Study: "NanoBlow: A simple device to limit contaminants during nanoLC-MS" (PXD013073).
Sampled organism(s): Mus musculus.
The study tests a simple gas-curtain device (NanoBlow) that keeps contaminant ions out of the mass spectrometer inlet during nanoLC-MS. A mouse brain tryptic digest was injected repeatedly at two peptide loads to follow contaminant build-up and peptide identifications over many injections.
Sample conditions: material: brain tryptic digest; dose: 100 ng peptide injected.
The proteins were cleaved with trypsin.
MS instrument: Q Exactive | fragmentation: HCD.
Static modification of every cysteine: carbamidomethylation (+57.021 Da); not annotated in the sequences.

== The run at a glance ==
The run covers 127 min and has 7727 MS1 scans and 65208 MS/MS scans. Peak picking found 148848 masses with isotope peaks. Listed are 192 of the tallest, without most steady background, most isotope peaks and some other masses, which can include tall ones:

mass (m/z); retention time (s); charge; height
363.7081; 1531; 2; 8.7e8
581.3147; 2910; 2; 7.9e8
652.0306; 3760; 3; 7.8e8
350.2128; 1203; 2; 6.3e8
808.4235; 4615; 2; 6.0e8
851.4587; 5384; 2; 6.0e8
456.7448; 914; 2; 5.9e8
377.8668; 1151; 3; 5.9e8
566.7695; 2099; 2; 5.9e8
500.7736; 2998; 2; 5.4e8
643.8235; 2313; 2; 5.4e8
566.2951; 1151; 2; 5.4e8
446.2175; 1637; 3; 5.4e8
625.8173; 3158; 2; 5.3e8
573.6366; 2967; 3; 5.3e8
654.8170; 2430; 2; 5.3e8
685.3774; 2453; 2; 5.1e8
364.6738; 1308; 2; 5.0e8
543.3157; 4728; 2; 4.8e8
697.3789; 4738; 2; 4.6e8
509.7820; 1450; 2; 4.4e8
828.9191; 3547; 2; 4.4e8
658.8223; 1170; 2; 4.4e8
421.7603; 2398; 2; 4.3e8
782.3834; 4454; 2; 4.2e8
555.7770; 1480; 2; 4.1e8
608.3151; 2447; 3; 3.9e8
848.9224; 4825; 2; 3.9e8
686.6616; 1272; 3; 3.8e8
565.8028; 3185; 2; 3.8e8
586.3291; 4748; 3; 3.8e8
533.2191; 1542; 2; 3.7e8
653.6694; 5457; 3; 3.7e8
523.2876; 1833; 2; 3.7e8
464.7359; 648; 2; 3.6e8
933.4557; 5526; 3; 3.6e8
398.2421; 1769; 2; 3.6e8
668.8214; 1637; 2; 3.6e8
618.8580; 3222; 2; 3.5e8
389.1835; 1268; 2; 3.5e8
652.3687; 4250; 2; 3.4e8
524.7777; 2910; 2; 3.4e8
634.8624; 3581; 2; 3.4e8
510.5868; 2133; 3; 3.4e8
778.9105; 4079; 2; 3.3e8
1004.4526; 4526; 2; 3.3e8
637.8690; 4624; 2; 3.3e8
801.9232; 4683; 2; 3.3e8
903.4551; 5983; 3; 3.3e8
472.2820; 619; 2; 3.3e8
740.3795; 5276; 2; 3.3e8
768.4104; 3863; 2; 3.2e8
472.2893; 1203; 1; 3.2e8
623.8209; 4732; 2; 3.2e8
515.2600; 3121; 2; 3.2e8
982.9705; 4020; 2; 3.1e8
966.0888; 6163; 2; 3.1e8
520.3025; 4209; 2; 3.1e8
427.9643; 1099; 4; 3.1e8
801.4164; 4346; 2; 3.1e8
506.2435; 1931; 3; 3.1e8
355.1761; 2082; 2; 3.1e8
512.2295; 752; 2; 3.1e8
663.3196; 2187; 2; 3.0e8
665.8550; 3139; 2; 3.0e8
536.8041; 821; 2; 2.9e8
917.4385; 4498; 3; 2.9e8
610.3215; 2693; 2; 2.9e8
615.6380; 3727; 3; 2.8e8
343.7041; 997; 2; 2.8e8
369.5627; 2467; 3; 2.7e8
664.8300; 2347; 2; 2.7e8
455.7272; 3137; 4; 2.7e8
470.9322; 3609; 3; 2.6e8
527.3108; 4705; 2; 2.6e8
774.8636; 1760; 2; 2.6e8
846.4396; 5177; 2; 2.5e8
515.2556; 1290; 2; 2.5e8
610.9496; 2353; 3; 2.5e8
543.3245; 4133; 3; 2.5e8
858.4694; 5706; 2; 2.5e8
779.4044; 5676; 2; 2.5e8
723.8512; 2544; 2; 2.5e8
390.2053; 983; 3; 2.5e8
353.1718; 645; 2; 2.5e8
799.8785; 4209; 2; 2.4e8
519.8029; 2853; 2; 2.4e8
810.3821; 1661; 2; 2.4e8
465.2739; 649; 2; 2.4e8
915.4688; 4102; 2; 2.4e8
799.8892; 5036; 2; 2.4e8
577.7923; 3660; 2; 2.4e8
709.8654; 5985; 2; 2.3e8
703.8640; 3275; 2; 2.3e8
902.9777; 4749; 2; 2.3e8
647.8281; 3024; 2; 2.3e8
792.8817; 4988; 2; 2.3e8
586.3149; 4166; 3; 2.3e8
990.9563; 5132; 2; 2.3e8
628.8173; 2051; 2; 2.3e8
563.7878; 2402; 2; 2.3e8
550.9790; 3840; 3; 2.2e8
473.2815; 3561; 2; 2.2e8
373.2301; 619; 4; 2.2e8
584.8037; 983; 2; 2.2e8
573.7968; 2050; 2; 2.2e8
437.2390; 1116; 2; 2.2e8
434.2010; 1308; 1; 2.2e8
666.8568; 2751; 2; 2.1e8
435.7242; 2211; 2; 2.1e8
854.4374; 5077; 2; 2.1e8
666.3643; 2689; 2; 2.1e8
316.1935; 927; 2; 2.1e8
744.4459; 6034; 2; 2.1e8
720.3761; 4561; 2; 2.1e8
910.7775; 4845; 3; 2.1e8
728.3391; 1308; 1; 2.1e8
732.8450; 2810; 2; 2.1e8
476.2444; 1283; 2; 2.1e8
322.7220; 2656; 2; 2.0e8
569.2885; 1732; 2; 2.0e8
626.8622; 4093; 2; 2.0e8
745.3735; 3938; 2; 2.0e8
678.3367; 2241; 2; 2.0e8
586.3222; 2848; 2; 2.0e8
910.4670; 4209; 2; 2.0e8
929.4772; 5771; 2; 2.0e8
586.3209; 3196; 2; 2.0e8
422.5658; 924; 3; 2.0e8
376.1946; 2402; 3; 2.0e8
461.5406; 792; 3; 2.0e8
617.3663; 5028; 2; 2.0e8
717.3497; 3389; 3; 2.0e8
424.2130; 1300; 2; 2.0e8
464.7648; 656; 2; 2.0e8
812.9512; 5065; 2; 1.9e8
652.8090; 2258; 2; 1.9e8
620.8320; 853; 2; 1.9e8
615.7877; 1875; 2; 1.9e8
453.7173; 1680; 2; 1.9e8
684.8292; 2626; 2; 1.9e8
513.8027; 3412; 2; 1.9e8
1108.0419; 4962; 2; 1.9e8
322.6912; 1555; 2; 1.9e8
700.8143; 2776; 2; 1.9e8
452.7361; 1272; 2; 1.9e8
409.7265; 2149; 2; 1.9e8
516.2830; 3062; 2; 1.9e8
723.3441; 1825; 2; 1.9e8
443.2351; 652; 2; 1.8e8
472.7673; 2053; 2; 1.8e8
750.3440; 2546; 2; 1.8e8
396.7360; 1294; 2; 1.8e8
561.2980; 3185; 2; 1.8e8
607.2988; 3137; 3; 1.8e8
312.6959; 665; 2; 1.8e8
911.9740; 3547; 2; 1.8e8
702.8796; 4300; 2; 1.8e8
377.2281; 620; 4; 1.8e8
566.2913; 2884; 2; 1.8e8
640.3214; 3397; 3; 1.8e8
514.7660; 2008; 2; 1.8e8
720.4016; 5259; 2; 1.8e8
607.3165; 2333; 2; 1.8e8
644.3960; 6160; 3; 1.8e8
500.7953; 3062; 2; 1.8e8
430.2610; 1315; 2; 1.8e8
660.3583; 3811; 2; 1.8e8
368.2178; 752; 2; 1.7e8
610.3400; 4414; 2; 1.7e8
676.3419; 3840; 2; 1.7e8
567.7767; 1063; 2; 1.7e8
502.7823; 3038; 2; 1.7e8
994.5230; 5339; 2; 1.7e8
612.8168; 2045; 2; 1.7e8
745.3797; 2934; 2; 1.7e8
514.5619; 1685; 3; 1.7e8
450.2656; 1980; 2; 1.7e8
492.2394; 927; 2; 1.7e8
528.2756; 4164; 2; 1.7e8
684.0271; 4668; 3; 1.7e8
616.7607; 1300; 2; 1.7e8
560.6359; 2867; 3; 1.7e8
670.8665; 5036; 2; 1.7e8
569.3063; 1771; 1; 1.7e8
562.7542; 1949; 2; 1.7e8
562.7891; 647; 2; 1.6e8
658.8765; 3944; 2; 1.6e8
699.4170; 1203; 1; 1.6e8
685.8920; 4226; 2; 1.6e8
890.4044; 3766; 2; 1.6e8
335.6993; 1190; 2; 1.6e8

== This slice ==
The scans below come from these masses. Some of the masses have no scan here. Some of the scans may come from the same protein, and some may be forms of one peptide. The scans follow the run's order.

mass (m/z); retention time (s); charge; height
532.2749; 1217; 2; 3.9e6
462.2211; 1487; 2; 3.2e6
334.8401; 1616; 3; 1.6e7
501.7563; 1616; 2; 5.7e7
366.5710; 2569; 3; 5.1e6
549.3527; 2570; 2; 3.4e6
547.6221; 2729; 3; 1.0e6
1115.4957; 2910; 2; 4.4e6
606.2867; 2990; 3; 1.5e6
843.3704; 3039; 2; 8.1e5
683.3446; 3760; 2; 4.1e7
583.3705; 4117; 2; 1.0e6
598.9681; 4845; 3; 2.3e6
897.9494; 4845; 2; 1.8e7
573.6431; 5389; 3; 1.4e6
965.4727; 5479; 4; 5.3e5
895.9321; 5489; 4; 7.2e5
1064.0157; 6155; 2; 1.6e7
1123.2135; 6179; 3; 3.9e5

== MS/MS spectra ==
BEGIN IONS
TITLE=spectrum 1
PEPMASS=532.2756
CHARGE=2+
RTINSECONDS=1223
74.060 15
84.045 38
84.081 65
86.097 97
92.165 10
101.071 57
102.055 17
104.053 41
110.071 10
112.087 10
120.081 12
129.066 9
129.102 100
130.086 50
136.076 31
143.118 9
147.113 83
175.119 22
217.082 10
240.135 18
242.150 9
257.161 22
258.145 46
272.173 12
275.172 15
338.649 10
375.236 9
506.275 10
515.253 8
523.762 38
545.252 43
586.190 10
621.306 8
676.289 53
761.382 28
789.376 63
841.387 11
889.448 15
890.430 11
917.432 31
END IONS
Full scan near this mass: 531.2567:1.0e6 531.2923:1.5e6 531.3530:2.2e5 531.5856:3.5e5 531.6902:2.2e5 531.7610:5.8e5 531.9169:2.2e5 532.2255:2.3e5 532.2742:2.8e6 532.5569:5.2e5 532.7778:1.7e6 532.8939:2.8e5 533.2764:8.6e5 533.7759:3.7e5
Ranking: {"RMQEMLQK": 0.99}
What each peak is: 129.102 (y1-H2O), 86.097 (imm. L/I), 147.113 (y1), 84.081 (imm. K-NH3), 789.376 (b6), 101.071 (imm. Q), 676.289 (b5), 130.086 (y1-NH3), 258.145 (y2-NH3), 545.252 (b4), 104.053 (imm. M), 84.045 (imm. E-H2O), 523.762 (precursor-NH3^2+), 917.432 (b7), 761.382 (a6), 257.161 (y2-H2O), 102.055 (imm. E), 275.172 (y2), 338.649 (b5^2+), 112.087 (imm. R-NH3), 242.150 (internal LQ)

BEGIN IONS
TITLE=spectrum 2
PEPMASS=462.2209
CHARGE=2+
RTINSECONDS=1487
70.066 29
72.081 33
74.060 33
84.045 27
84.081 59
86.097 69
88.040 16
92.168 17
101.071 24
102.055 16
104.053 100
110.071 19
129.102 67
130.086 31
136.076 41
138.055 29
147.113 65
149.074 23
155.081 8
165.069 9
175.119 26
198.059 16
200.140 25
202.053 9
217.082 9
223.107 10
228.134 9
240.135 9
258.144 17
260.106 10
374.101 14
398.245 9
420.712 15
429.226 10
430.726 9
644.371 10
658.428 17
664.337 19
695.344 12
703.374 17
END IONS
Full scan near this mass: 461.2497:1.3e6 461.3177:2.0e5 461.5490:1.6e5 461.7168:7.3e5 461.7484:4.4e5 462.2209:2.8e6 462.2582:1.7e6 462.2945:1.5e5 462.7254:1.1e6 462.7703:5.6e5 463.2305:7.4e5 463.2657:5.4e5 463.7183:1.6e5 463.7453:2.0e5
Ranking: no peptide assigned

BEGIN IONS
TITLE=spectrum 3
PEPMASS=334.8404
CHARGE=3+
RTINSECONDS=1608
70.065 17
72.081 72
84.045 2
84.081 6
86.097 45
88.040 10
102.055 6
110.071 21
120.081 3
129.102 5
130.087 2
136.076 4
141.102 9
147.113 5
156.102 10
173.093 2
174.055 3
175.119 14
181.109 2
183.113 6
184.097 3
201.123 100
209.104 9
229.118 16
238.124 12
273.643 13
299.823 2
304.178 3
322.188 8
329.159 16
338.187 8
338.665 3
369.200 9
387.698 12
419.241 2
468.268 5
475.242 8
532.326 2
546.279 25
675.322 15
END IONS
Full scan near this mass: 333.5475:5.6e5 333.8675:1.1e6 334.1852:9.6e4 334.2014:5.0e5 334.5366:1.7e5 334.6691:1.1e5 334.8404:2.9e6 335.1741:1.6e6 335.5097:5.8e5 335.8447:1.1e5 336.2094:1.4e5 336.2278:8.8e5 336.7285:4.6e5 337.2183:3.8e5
Ranking: {"DIVEAHYR": 0.99}
What each peak is: 201.123 (a2), 72.081 (imm. V), 86.097 (imm. L/I), 546.279 (y4), 110.071 (imm. H), 329.159 (precursor-NH3^3+), 229.118 (b2), 675.322 (y5), 175.119 (y1), 273.643 (y4^2+), 238.124 (y3^2+), 387.698 (y6^2+), 88.040 (a1), 475.242 (y3), 102.055 (imm. E), 136.076 (imm. Y), 84.045 (imm. E-H2O)
Probable second peptide in the scan: HALPLVGHR/3 at m/z 333.87, with 209.104 (b2), 322.188 (b3), 369.200 (y3), 419.241 (b4), 468.268 (y4), 532.326 (b5)

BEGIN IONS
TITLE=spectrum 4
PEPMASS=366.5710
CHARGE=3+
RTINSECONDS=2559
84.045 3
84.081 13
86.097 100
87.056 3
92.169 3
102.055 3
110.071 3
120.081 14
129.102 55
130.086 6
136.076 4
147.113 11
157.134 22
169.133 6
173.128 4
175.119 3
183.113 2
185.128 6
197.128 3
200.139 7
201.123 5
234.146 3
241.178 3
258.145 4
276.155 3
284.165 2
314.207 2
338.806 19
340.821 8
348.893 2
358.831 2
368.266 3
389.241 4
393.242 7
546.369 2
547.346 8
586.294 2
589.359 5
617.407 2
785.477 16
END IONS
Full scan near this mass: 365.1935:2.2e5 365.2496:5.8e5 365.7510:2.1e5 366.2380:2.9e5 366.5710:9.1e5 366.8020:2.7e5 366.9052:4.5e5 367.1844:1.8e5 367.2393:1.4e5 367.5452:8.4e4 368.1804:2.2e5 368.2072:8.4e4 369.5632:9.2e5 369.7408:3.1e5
Ranking: {"IAKPVSLLEK": 0.99}
What each peak is: 86.097 (imm. L/I), 129.102 (y1-H2O), 157.134 (a2), 785.477 (y7), 84.081 (imm. K-NH3), 147.113 (y1), 393.242 (y7^2+), 200.139 (internal AK), 185.128 (b2), 130.086 (y1-NH3), 201.123 (internal SL), 589.359 (y5), 389.241 (y3), 173.128 (internal SL-CO), 258.145 (y2-H2O), 197.128 (b4-NH3^2+), 276.155 (y2), 102.055 (imm. E), 84.045 (imm. E-H2O), 183.113 (internal SL-H2O), 314.207 (internal SLL)

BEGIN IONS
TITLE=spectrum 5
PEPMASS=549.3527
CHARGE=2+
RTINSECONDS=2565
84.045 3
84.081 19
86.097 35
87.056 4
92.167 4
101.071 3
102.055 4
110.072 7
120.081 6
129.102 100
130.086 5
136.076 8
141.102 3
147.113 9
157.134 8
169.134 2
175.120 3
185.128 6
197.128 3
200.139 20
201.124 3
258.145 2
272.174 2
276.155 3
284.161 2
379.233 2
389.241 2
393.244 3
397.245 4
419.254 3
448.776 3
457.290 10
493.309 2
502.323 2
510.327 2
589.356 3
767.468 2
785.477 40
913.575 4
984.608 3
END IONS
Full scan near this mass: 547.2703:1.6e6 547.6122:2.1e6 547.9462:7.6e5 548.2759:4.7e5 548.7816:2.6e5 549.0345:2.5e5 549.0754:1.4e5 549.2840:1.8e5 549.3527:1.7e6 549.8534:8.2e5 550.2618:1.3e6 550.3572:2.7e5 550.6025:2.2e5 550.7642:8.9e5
Same neutral mass as scan 4, in a different charge state and at about the same time. Recurring here: that scan's b2, y1, y2, y3, y5, y7 and y7^2+.
Ranking: {"IAKPVSLLEK": 0.99}
What each peak is: 129.102 (y1-H2O), 785.477 (y7), 86.097 (imm. L/I), 200.139 (internal AK), 84.081 (imm. K-NH3), 457.290 (y8^2+), 147.113 (y1), 157.134 (a2), 185.128 (b2), 130.086 (y1-NH3), 913.575 (y8), 102.055 (imm. E), 397.245 (internal PVSL), 84.045 (imm. E-H2O), 393.244 (y7^2+), 589.356 (y5), 276.155 (y2), 448.776 (y8-NH3^2+), 984.608 (y9), 201.124 (internal SL), 197.128 (internal PV), 389.241 (y3), 510.327 (internal PVSLL), 258.145 (y2-H2O), 284.161 (internal PVS), 767.468 (y7-H2O), 169.134 (internal PV-CO), 502.323 (y4)

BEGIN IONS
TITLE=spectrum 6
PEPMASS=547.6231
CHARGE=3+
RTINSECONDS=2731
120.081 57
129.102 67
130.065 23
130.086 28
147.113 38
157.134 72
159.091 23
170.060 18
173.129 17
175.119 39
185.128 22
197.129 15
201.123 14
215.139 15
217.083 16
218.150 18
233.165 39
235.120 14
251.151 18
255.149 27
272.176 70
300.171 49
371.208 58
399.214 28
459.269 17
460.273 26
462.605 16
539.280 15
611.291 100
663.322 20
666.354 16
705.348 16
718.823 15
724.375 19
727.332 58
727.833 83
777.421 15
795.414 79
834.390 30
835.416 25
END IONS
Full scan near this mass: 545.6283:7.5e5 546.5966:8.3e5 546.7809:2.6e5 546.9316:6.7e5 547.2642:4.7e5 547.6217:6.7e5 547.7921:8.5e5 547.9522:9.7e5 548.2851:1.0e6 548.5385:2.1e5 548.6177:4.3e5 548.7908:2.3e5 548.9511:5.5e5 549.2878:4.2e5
Ranking: {"TPHLAGTQNNFELAK": 0.85}
What each peak is: 129.102 (y1-H2O), 120.081 (imm. F), 147.113 (y1), 130.086 (y1-NH3), 460.273 (y4), 835.416 (y7), 218.150 (y2), 201.123 (y2-NH3)

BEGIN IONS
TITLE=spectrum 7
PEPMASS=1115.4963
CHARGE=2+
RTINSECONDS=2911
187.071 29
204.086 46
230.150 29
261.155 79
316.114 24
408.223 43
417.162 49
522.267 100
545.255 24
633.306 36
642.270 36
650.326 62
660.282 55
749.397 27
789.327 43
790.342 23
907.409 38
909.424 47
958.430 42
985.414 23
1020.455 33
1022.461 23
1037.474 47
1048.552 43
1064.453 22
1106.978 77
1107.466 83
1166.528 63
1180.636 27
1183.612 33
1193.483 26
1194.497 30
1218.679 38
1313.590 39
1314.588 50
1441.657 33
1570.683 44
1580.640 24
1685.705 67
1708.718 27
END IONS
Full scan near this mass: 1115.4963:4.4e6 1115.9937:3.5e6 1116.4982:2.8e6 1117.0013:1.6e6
Ranking: {"ADETKDEQFEQCVQNFNK": 0.99}
What each peak is: 522.267 (y4), 261.155 (y2), 1106.978 (precursor-NH3^2+), 1685.705 (y13), 1166.528 (y9), 650.326 (y5), 660.282 (b6), 1314.588 (y10 isotope), 417.162 (b4), 1037.474 (y8), 909.424 (y7), 1570.683 (y12), 408.223 (y3), 789.327 (b7), 1313.590 (y10), 907.409 (y14^2+), 633.306 (y5-NH3), 642.270 (b6-H2O), 1441.657 (y11), 1020.455 (y8-NH3), 187.071 (b2), 230.150 (internal TK), 749.397 (y6), 1708.718 (b14), 1193.483 (b10), 1580.640 (b13), 545.255 (b5), 316.114 (b3), 985.414 (b16^2+), 1022.461 (y16^2+), 1064.453 (b9)

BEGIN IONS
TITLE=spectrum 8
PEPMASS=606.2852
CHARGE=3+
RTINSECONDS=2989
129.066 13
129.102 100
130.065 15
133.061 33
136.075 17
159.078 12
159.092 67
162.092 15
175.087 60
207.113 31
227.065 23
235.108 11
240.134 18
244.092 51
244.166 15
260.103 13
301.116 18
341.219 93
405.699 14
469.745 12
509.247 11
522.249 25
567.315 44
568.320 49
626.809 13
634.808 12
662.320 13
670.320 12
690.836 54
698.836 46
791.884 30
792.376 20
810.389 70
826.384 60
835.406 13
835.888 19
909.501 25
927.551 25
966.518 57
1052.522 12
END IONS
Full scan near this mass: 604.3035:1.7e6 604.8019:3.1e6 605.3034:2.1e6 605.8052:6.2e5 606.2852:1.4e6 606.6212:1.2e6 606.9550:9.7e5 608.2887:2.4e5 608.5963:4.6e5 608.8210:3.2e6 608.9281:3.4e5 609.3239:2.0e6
Ranking: none found

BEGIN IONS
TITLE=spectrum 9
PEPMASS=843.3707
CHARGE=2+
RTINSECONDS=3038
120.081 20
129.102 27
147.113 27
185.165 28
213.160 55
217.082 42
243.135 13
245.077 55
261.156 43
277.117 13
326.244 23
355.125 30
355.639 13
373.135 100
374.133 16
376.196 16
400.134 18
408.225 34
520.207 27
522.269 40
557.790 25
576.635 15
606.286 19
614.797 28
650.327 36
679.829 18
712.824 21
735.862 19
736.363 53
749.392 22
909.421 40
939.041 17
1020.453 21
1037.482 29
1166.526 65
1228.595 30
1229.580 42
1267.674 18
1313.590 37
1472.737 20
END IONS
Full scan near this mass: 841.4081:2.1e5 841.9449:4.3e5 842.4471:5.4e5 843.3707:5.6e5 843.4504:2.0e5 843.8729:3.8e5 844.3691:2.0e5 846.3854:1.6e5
Against scan 7, this peptide measures about 544.25 Da lighter. The peaks in common include that scan's y3, y4, y5, y6, y7, y8, y9 and y10. Moved by the same mass: scan 7's b7 to 245.077 (b2 here), b9 to 520.207 (b4 here).
Ranking: {"DEQFEQCVQNFNK": 0.99}
What each peak is: 373.135 (b3), 1166.526 (y9), 245.077 (b2), 261.156 (y2), 217.082 (a2), 909.421 (y7), 522.269 (y4), 1313.590 (y10), 650.327 (y5), 408.225 (y3), 355.125 (b3-H2O), 1037.482 (y8), 520.207 (b4), 147.113 (y1), 129.102 (y1-H2O), 749.392 (y6), 712.824 (y11-NH3^2+), 1020.453 (y8-NH3), 120.081 (imm. F), 277.117 (internal FE)

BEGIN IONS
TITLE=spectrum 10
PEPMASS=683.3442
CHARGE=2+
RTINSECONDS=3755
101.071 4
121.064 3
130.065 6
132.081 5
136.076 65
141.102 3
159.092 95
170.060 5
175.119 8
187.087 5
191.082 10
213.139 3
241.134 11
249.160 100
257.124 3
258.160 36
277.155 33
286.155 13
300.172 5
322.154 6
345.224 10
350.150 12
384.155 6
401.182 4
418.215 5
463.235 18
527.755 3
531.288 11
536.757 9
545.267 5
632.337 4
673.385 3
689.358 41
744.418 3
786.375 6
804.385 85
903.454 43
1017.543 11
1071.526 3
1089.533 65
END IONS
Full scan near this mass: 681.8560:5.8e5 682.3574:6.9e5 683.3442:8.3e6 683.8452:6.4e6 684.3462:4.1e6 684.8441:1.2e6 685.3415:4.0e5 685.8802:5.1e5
Ranking: {"YIWVDGTGEGLR": 0.99}
What each peak is: 249.160 (a2), 159.092 (imm. W), 804.385 (y8), 1089.533 (y10), 136.076 (imm. Y), 903.454 (y9), 689.358 (y7), 258.160 (internal WV-CO), 277.155 (b2), 463.235 (b3), 286.155 (internal WV), 531.288 (y5), 345.224 (y3), 536.757 (y10-NH3^2+), 175.119 (y1), 786.375 (y8-H2O), 545.267 (y10^2+), 300.172 (internal IW), 401.182 (internal WVD), 632.337 (y6), 1071.526 (y10-H2O)

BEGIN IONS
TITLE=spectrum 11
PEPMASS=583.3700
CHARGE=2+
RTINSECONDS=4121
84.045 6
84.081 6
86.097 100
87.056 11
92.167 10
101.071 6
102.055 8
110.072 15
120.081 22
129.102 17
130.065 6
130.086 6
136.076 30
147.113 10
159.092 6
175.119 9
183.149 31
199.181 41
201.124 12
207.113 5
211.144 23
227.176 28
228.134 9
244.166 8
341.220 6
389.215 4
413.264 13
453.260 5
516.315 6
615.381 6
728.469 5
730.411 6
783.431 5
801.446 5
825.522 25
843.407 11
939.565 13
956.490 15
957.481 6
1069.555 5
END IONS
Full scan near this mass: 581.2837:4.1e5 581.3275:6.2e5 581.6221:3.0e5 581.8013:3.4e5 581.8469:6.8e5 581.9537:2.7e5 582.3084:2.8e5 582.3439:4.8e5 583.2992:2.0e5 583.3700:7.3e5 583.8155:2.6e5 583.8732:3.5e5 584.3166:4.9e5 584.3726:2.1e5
Ranking: {"LLNPLVQQLK": 0.99}
What each peak is: 86.097 (imm. L/I), 199.181 (a2), 183.149 (internal PL-CO), 227.176 (b2), 825.522 (y7), 211.144 (internal PL), 129.102 (y1-H2O), 939.565 (y8), 413.264 (y7^2+), 87.056 (imm. N), 147.113 (y1), 228.134 (internal LN), 101.071 (imm. Q), 84.045 (imm. Q-NH3), 84.081 (imm. K-NH3), 130.086 (y1-NH3), 615.381 (y5), 516.315 (y4), 341.220 (b3), 728.469 (y6)

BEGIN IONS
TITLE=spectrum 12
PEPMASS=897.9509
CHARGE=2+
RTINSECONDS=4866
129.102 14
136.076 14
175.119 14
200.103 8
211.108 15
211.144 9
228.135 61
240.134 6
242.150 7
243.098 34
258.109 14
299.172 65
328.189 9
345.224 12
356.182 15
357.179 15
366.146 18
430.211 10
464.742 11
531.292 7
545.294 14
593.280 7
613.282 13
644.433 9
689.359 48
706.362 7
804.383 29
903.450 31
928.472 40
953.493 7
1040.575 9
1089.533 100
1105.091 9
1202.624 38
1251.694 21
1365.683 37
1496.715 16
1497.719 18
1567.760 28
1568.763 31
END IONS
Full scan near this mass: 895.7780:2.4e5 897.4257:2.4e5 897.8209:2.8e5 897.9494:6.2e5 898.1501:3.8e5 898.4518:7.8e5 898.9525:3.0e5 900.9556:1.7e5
Against scan 10, the neutral mass is about 429.21 Da heavier. The peaks in common include scan 10's y1, y3, y5, y7, y8, y9 and y10. Moved by the same mass: that scan's b2 to 706.362 (b6 here).
Ranking: {"VQAMYIWVDGTGEGLR": 0.99}
What each peak is: 1089.533 (y10), 299.172 (b3), 228.135 (b2), 689.359 (y7), 1202.624 (y11), 1365.683 (y12), 903.450 (y9), 1568.763 (y14 isotope), 804.383 (y8), 1567.760 (y14), 366.146 (internal AMY), 1497.719 (y13 isotope), 1496.715 (y13), 357.179 (internal GEGL), 211.108 (b2-NH3), 136.076 (imm. Y), 175.119 (y1), 345.224 (y3), 430.211 (b4), 200.103 (internal QA), 531.292 (y5), 706.362 (b6), 593.280 (b5)

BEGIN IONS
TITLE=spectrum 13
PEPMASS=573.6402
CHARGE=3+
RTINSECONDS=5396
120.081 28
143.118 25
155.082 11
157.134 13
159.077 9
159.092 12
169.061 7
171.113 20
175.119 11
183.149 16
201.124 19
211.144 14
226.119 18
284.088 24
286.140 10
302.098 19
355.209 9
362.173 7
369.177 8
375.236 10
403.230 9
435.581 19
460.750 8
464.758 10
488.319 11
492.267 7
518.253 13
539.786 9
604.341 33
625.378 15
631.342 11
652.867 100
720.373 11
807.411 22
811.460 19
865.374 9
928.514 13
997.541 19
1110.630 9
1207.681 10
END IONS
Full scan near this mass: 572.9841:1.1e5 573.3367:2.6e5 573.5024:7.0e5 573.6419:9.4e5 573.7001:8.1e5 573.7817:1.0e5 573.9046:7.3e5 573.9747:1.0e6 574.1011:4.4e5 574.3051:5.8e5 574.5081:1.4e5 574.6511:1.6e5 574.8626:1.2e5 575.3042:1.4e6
Ranking: {"EGDLPPLWWHIVTR": 0.99}
What each peak is: 652.867 (y10^2+), 604.341 (y9^2+), 284.088 (b3-H2O), 997.541 (y7), 201.124 (internal VT), 302.098 (b3), 811.460 (y6), 183.149 (internal LP-CO), 625.378 (y5), 211.144 (internal LP), 159.092 (imm. W), 488.319 (y4), 175.119 (y1), 1207.681 (y9), 286.140 (internal GDL), 375.236 (y3), 159.077 (a2), 1110.630 (y8), 169.061 (b2-H2O)

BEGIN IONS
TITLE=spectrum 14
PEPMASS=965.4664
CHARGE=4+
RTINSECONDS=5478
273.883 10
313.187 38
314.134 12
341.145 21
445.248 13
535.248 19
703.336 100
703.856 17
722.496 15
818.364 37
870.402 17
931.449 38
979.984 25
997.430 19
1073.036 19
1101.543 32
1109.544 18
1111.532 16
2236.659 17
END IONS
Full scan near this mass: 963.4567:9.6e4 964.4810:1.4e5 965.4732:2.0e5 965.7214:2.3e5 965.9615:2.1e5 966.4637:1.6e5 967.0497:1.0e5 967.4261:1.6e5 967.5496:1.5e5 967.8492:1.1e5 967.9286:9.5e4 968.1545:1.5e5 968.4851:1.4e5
Ranking: {"NVVPICQPSAGVHIVMPGYYSPENM[+15.9949]GLLDPATSDGR isolated at M+1": 0.20, "NVVPICQPSAGVHIVM[+15.9949]PGYYSPENMGLLDPATSDGR isolated at M+1": 0.20, "NVVPICQPSAGVHIVMP[+15.9949]GYYSPENMGLLDPATSDGR isolated at M+1": 0.10, "NVVPICQPSAGVHIVM[+15.9949]PGYYSPEN[+0.9840]MGLLDPATSDGR": 0.05}
What each peak is, assuming the first: 703.336 (y7), 313.187 (b3), 931.449 (y9), 818.364 (y8), 341.145 (internal PEN), 535.248 (y5), 314.134 (internal SPE)

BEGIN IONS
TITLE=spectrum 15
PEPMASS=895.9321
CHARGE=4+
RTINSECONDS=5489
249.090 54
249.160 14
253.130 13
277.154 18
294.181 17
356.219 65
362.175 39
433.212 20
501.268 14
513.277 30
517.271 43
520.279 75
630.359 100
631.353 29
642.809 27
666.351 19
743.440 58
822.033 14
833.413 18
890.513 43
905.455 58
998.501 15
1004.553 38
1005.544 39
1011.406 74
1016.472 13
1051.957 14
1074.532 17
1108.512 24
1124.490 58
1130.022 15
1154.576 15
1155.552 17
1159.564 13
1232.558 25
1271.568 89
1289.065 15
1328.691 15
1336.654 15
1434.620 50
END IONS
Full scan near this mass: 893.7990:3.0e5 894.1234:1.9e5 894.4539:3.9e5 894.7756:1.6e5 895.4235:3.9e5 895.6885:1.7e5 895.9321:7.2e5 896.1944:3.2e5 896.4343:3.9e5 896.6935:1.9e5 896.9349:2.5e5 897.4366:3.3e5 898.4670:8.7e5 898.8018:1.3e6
Ranking: {"M[+15.9949]TIAGTTDTPTDVTHHPIPSEEDINFILNEVR isolated at M+1": 0.40, "M[+15.9949]TIAGTTDTPTDVTHHPIPSEEDIN[+0.9840]FILNEVR": 0.15}
The extra dalton could be deamidation or an isotope peak.
What each peak is, assuming the first: 630.359 (y5), 743.440 (y6), 249.090 (b2), 890.513 (y7), 517.271 (y4), 362.175 (b3), 1004.553 (y8), 433.212 (b4)

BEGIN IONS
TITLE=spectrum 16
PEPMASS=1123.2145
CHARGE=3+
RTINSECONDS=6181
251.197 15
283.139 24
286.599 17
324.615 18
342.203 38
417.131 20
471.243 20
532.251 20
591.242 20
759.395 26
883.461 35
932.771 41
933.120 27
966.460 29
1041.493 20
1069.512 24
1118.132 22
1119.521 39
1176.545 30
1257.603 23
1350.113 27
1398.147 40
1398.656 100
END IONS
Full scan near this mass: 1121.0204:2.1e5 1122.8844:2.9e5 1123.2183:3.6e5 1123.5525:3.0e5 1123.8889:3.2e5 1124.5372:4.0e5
Ranking: {"DLLETPGQYLVYN[+0.9840]GDLVEYDADHMAQLQR": 0.75}
What each peak is: 1398.656 (y24^2+), 1119.521 (y19^2+), 342.203 (b3), 883.461 (y7), 1350.113 (y23^2+), 283.139 (internal PGQ), 1069.512 (y9), 1257.603 (y21^2+), 471.243 (b4)

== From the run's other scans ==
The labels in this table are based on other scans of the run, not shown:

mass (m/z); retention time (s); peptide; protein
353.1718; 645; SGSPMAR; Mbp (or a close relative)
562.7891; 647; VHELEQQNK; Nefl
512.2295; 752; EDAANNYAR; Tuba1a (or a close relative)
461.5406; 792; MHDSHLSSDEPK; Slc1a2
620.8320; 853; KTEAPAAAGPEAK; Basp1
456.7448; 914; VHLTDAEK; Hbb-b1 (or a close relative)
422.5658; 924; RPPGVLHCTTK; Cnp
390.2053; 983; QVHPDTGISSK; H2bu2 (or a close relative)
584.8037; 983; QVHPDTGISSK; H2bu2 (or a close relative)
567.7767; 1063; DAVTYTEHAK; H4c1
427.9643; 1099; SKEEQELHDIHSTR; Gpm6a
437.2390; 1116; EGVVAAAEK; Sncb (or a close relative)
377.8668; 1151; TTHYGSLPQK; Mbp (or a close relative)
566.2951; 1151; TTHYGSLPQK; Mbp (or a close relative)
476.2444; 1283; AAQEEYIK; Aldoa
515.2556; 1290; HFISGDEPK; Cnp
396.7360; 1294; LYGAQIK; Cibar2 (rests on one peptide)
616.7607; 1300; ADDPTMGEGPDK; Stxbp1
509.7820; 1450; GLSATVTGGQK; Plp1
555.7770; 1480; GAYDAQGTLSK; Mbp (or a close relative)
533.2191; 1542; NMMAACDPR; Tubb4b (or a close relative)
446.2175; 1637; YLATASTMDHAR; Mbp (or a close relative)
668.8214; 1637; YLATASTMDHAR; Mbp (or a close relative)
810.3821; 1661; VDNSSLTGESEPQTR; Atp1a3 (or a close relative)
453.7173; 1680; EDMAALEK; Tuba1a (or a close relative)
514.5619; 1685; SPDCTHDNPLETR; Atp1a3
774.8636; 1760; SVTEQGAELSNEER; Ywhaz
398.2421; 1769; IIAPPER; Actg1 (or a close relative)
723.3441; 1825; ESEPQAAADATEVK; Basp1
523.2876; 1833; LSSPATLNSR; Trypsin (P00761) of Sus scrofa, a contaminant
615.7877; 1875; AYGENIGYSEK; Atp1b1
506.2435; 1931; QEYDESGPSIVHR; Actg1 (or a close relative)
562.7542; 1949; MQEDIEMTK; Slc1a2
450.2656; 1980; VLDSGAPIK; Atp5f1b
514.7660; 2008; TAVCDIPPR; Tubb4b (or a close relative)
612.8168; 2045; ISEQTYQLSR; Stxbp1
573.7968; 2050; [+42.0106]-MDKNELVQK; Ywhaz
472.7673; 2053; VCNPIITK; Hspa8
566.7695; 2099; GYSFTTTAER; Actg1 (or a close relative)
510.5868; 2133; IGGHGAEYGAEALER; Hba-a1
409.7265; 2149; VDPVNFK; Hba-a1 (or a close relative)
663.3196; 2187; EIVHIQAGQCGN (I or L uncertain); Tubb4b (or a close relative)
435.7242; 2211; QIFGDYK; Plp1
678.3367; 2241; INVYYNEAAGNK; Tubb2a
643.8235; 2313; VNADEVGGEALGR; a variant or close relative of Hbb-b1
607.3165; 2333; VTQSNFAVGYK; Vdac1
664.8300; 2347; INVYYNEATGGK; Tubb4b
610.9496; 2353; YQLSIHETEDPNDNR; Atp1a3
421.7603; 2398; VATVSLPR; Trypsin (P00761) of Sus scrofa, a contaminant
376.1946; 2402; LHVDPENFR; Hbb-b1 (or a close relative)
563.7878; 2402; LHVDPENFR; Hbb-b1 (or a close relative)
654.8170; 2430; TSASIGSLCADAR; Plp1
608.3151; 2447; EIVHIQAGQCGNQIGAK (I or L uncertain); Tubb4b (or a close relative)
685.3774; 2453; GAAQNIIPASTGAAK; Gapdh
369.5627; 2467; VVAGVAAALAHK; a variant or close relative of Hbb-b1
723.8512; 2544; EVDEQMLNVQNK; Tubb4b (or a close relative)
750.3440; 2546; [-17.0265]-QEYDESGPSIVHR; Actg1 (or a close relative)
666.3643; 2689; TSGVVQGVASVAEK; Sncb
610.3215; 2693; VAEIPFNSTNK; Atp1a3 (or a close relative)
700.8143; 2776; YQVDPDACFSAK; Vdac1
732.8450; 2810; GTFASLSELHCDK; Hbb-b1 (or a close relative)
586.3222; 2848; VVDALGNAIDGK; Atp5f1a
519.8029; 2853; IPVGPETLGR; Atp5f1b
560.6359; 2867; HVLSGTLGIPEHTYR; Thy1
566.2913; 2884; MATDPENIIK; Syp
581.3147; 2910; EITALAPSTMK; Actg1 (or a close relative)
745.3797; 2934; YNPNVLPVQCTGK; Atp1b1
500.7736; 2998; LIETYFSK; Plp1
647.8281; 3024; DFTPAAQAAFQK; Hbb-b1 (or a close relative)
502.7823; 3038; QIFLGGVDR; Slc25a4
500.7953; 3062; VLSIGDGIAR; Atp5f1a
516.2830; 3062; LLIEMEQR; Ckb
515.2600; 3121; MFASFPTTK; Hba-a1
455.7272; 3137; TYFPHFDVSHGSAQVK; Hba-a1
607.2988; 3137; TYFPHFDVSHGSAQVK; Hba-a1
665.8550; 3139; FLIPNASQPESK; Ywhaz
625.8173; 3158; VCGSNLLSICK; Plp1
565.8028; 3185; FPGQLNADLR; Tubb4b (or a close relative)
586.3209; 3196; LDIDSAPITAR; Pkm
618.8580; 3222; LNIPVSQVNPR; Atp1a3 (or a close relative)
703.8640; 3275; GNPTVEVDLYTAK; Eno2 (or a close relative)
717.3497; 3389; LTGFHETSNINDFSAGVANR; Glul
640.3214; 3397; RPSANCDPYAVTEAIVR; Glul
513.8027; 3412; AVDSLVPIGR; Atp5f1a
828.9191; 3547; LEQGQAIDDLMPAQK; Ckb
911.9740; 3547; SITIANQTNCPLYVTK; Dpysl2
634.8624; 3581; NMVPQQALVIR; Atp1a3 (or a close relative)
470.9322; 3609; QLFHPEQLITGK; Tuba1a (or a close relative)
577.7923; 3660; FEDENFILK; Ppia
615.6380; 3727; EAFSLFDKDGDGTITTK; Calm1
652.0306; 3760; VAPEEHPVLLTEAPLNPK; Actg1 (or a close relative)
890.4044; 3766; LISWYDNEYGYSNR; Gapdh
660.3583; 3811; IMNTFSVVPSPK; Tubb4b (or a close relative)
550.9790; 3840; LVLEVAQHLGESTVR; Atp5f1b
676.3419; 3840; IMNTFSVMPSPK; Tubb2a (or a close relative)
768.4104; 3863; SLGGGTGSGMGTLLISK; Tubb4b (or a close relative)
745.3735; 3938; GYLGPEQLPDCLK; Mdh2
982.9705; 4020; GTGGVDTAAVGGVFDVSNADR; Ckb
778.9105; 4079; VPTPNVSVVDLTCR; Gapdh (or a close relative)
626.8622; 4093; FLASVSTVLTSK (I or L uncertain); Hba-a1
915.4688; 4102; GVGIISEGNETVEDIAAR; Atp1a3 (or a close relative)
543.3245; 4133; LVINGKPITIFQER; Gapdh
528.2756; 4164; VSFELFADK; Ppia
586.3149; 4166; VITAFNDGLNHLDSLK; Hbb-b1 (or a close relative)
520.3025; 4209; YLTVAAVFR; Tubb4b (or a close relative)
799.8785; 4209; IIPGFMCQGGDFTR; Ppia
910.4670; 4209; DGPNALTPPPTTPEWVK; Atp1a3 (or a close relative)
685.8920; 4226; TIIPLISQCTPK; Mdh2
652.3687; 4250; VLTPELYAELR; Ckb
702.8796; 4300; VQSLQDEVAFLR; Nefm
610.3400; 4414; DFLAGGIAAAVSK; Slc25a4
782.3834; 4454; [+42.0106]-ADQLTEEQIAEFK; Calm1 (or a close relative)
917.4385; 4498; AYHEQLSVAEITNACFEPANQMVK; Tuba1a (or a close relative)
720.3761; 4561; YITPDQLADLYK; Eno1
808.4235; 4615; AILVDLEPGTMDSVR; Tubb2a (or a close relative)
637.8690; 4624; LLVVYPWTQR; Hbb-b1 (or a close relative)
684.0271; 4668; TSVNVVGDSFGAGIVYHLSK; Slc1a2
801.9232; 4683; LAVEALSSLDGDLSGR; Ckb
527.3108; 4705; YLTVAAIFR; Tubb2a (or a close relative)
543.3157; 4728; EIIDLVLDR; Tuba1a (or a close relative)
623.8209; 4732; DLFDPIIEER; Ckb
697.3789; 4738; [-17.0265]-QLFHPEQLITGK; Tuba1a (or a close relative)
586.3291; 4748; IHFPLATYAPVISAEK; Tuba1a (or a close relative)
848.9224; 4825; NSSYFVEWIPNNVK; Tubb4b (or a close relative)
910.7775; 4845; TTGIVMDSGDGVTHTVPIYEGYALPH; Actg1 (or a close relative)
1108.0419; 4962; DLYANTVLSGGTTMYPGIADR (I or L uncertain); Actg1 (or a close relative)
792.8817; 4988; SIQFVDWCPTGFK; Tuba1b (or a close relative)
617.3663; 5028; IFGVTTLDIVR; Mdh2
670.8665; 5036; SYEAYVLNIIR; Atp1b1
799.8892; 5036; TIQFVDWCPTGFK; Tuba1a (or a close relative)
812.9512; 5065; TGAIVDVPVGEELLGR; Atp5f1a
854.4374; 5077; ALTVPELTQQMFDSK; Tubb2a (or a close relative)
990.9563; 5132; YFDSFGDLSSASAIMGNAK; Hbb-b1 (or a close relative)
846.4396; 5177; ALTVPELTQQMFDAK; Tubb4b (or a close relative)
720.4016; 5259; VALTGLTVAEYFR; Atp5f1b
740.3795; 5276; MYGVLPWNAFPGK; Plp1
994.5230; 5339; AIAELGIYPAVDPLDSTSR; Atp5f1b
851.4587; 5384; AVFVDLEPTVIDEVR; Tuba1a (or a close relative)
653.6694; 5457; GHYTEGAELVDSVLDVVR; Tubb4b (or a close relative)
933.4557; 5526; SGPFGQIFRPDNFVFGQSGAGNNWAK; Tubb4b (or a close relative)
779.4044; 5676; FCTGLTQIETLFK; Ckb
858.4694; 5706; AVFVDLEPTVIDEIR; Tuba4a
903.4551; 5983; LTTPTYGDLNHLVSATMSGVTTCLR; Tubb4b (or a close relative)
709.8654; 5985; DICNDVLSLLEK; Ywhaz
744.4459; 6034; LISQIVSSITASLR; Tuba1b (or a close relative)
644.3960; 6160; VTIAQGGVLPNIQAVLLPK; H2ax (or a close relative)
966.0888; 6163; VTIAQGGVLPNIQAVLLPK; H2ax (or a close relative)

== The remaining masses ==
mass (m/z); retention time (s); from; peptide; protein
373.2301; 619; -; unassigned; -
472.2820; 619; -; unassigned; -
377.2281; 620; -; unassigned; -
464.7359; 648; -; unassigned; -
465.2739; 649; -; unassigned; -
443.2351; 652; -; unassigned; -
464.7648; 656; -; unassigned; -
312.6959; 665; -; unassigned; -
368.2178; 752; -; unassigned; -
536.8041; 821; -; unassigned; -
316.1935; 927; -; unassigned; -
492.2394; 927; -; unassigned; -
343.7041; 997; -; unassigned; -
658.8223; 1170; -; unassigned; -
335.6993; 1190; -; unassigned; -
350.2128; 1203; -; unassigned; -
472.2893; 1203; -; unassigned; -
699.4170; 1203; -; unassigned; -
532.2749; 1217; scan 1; RMQEMLQK; Septin5
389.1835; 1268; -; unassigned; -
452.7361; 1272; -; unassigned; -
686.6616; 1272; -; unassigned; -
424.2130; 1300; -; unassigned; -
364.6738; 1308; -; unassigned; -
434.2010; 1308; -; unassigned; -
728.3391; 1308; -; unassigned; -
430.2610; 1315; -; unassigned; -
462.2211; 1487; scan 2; unassigned; -
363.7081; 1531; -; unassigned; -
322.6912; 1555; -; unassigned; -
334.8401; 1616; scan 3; DIVEAHYR; Glul
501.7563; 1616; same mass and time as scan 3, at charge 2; DIVEAHYR; Glul
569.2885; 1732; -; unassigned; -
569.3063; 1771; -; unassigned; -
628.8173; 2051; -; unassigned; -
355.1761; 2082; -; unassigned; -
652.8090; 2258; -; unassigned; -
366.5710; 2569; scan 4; IAKPVSLLEK; Bin1
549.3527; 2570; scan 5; IAKPVSLLEK; Bin1
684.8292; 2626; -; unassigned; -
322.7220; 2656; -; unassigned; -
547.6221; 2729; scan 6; TPHLAGTQNNFELAK; Folh1
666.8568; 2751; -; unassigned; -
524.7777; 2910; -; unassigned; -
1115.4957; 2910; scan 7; ADETKDEQFEQCVQNFNK; Bin1
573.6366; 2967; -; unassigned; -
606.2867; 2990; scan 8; unassigned; -
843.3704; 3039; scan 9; DEQFEQCVQNFNK; Bin1
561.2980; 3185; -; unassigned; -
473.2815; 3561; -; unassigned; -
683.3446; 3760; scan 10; YIWVDGTGEGLR; Glul
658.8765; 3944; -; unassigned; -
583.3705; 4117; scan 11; LLNPLVQQLK; Wnk2
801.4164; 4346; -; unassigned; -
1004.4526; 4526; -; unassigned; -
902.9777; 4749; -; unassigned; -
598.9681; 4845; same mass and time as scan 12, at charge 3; VQAMYIWVDGTGEGLR; Glul
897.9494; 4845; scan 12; VQAMYIWVDGTGEGLR; Glul
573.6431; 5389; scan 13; EGDLPPLWWHIVTR; Ndufb9
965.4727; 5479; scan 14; NVVPICQPSAGVHIVMPGYYSPENM[+15.9949]GLLDPATSDGR isolated at M+1 (only a guess); Gpd2, if the peptide is right
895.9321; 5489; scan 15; M[+15.9949]TIAGTTDTPTDVTHHPIPSEEDINFILNEVR isolated at M+1 (only a guess); Gpd2, if the peptide is right
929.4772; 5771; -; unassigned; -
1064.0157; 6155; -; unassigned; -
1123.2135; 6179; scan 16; DLLETPGQYLVYN[+0.9840]GDLVEYDADHMAQLQR (uncertain); Exoc8, if the peptide is right

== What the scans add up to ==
- Scans 3, 10 and 12: 3 peptides of Glutamine synthetase (Glul, P15105). These scans cover residues 26-41 and 174-181 of its 373 residues.
- Scans 4, 5, 7 and 9: 3 peptides of Myc box-dependent-interacting protein 1 (Bin1, O08539). These scans cover residues 36-53 and 171-180 of its 588 residues.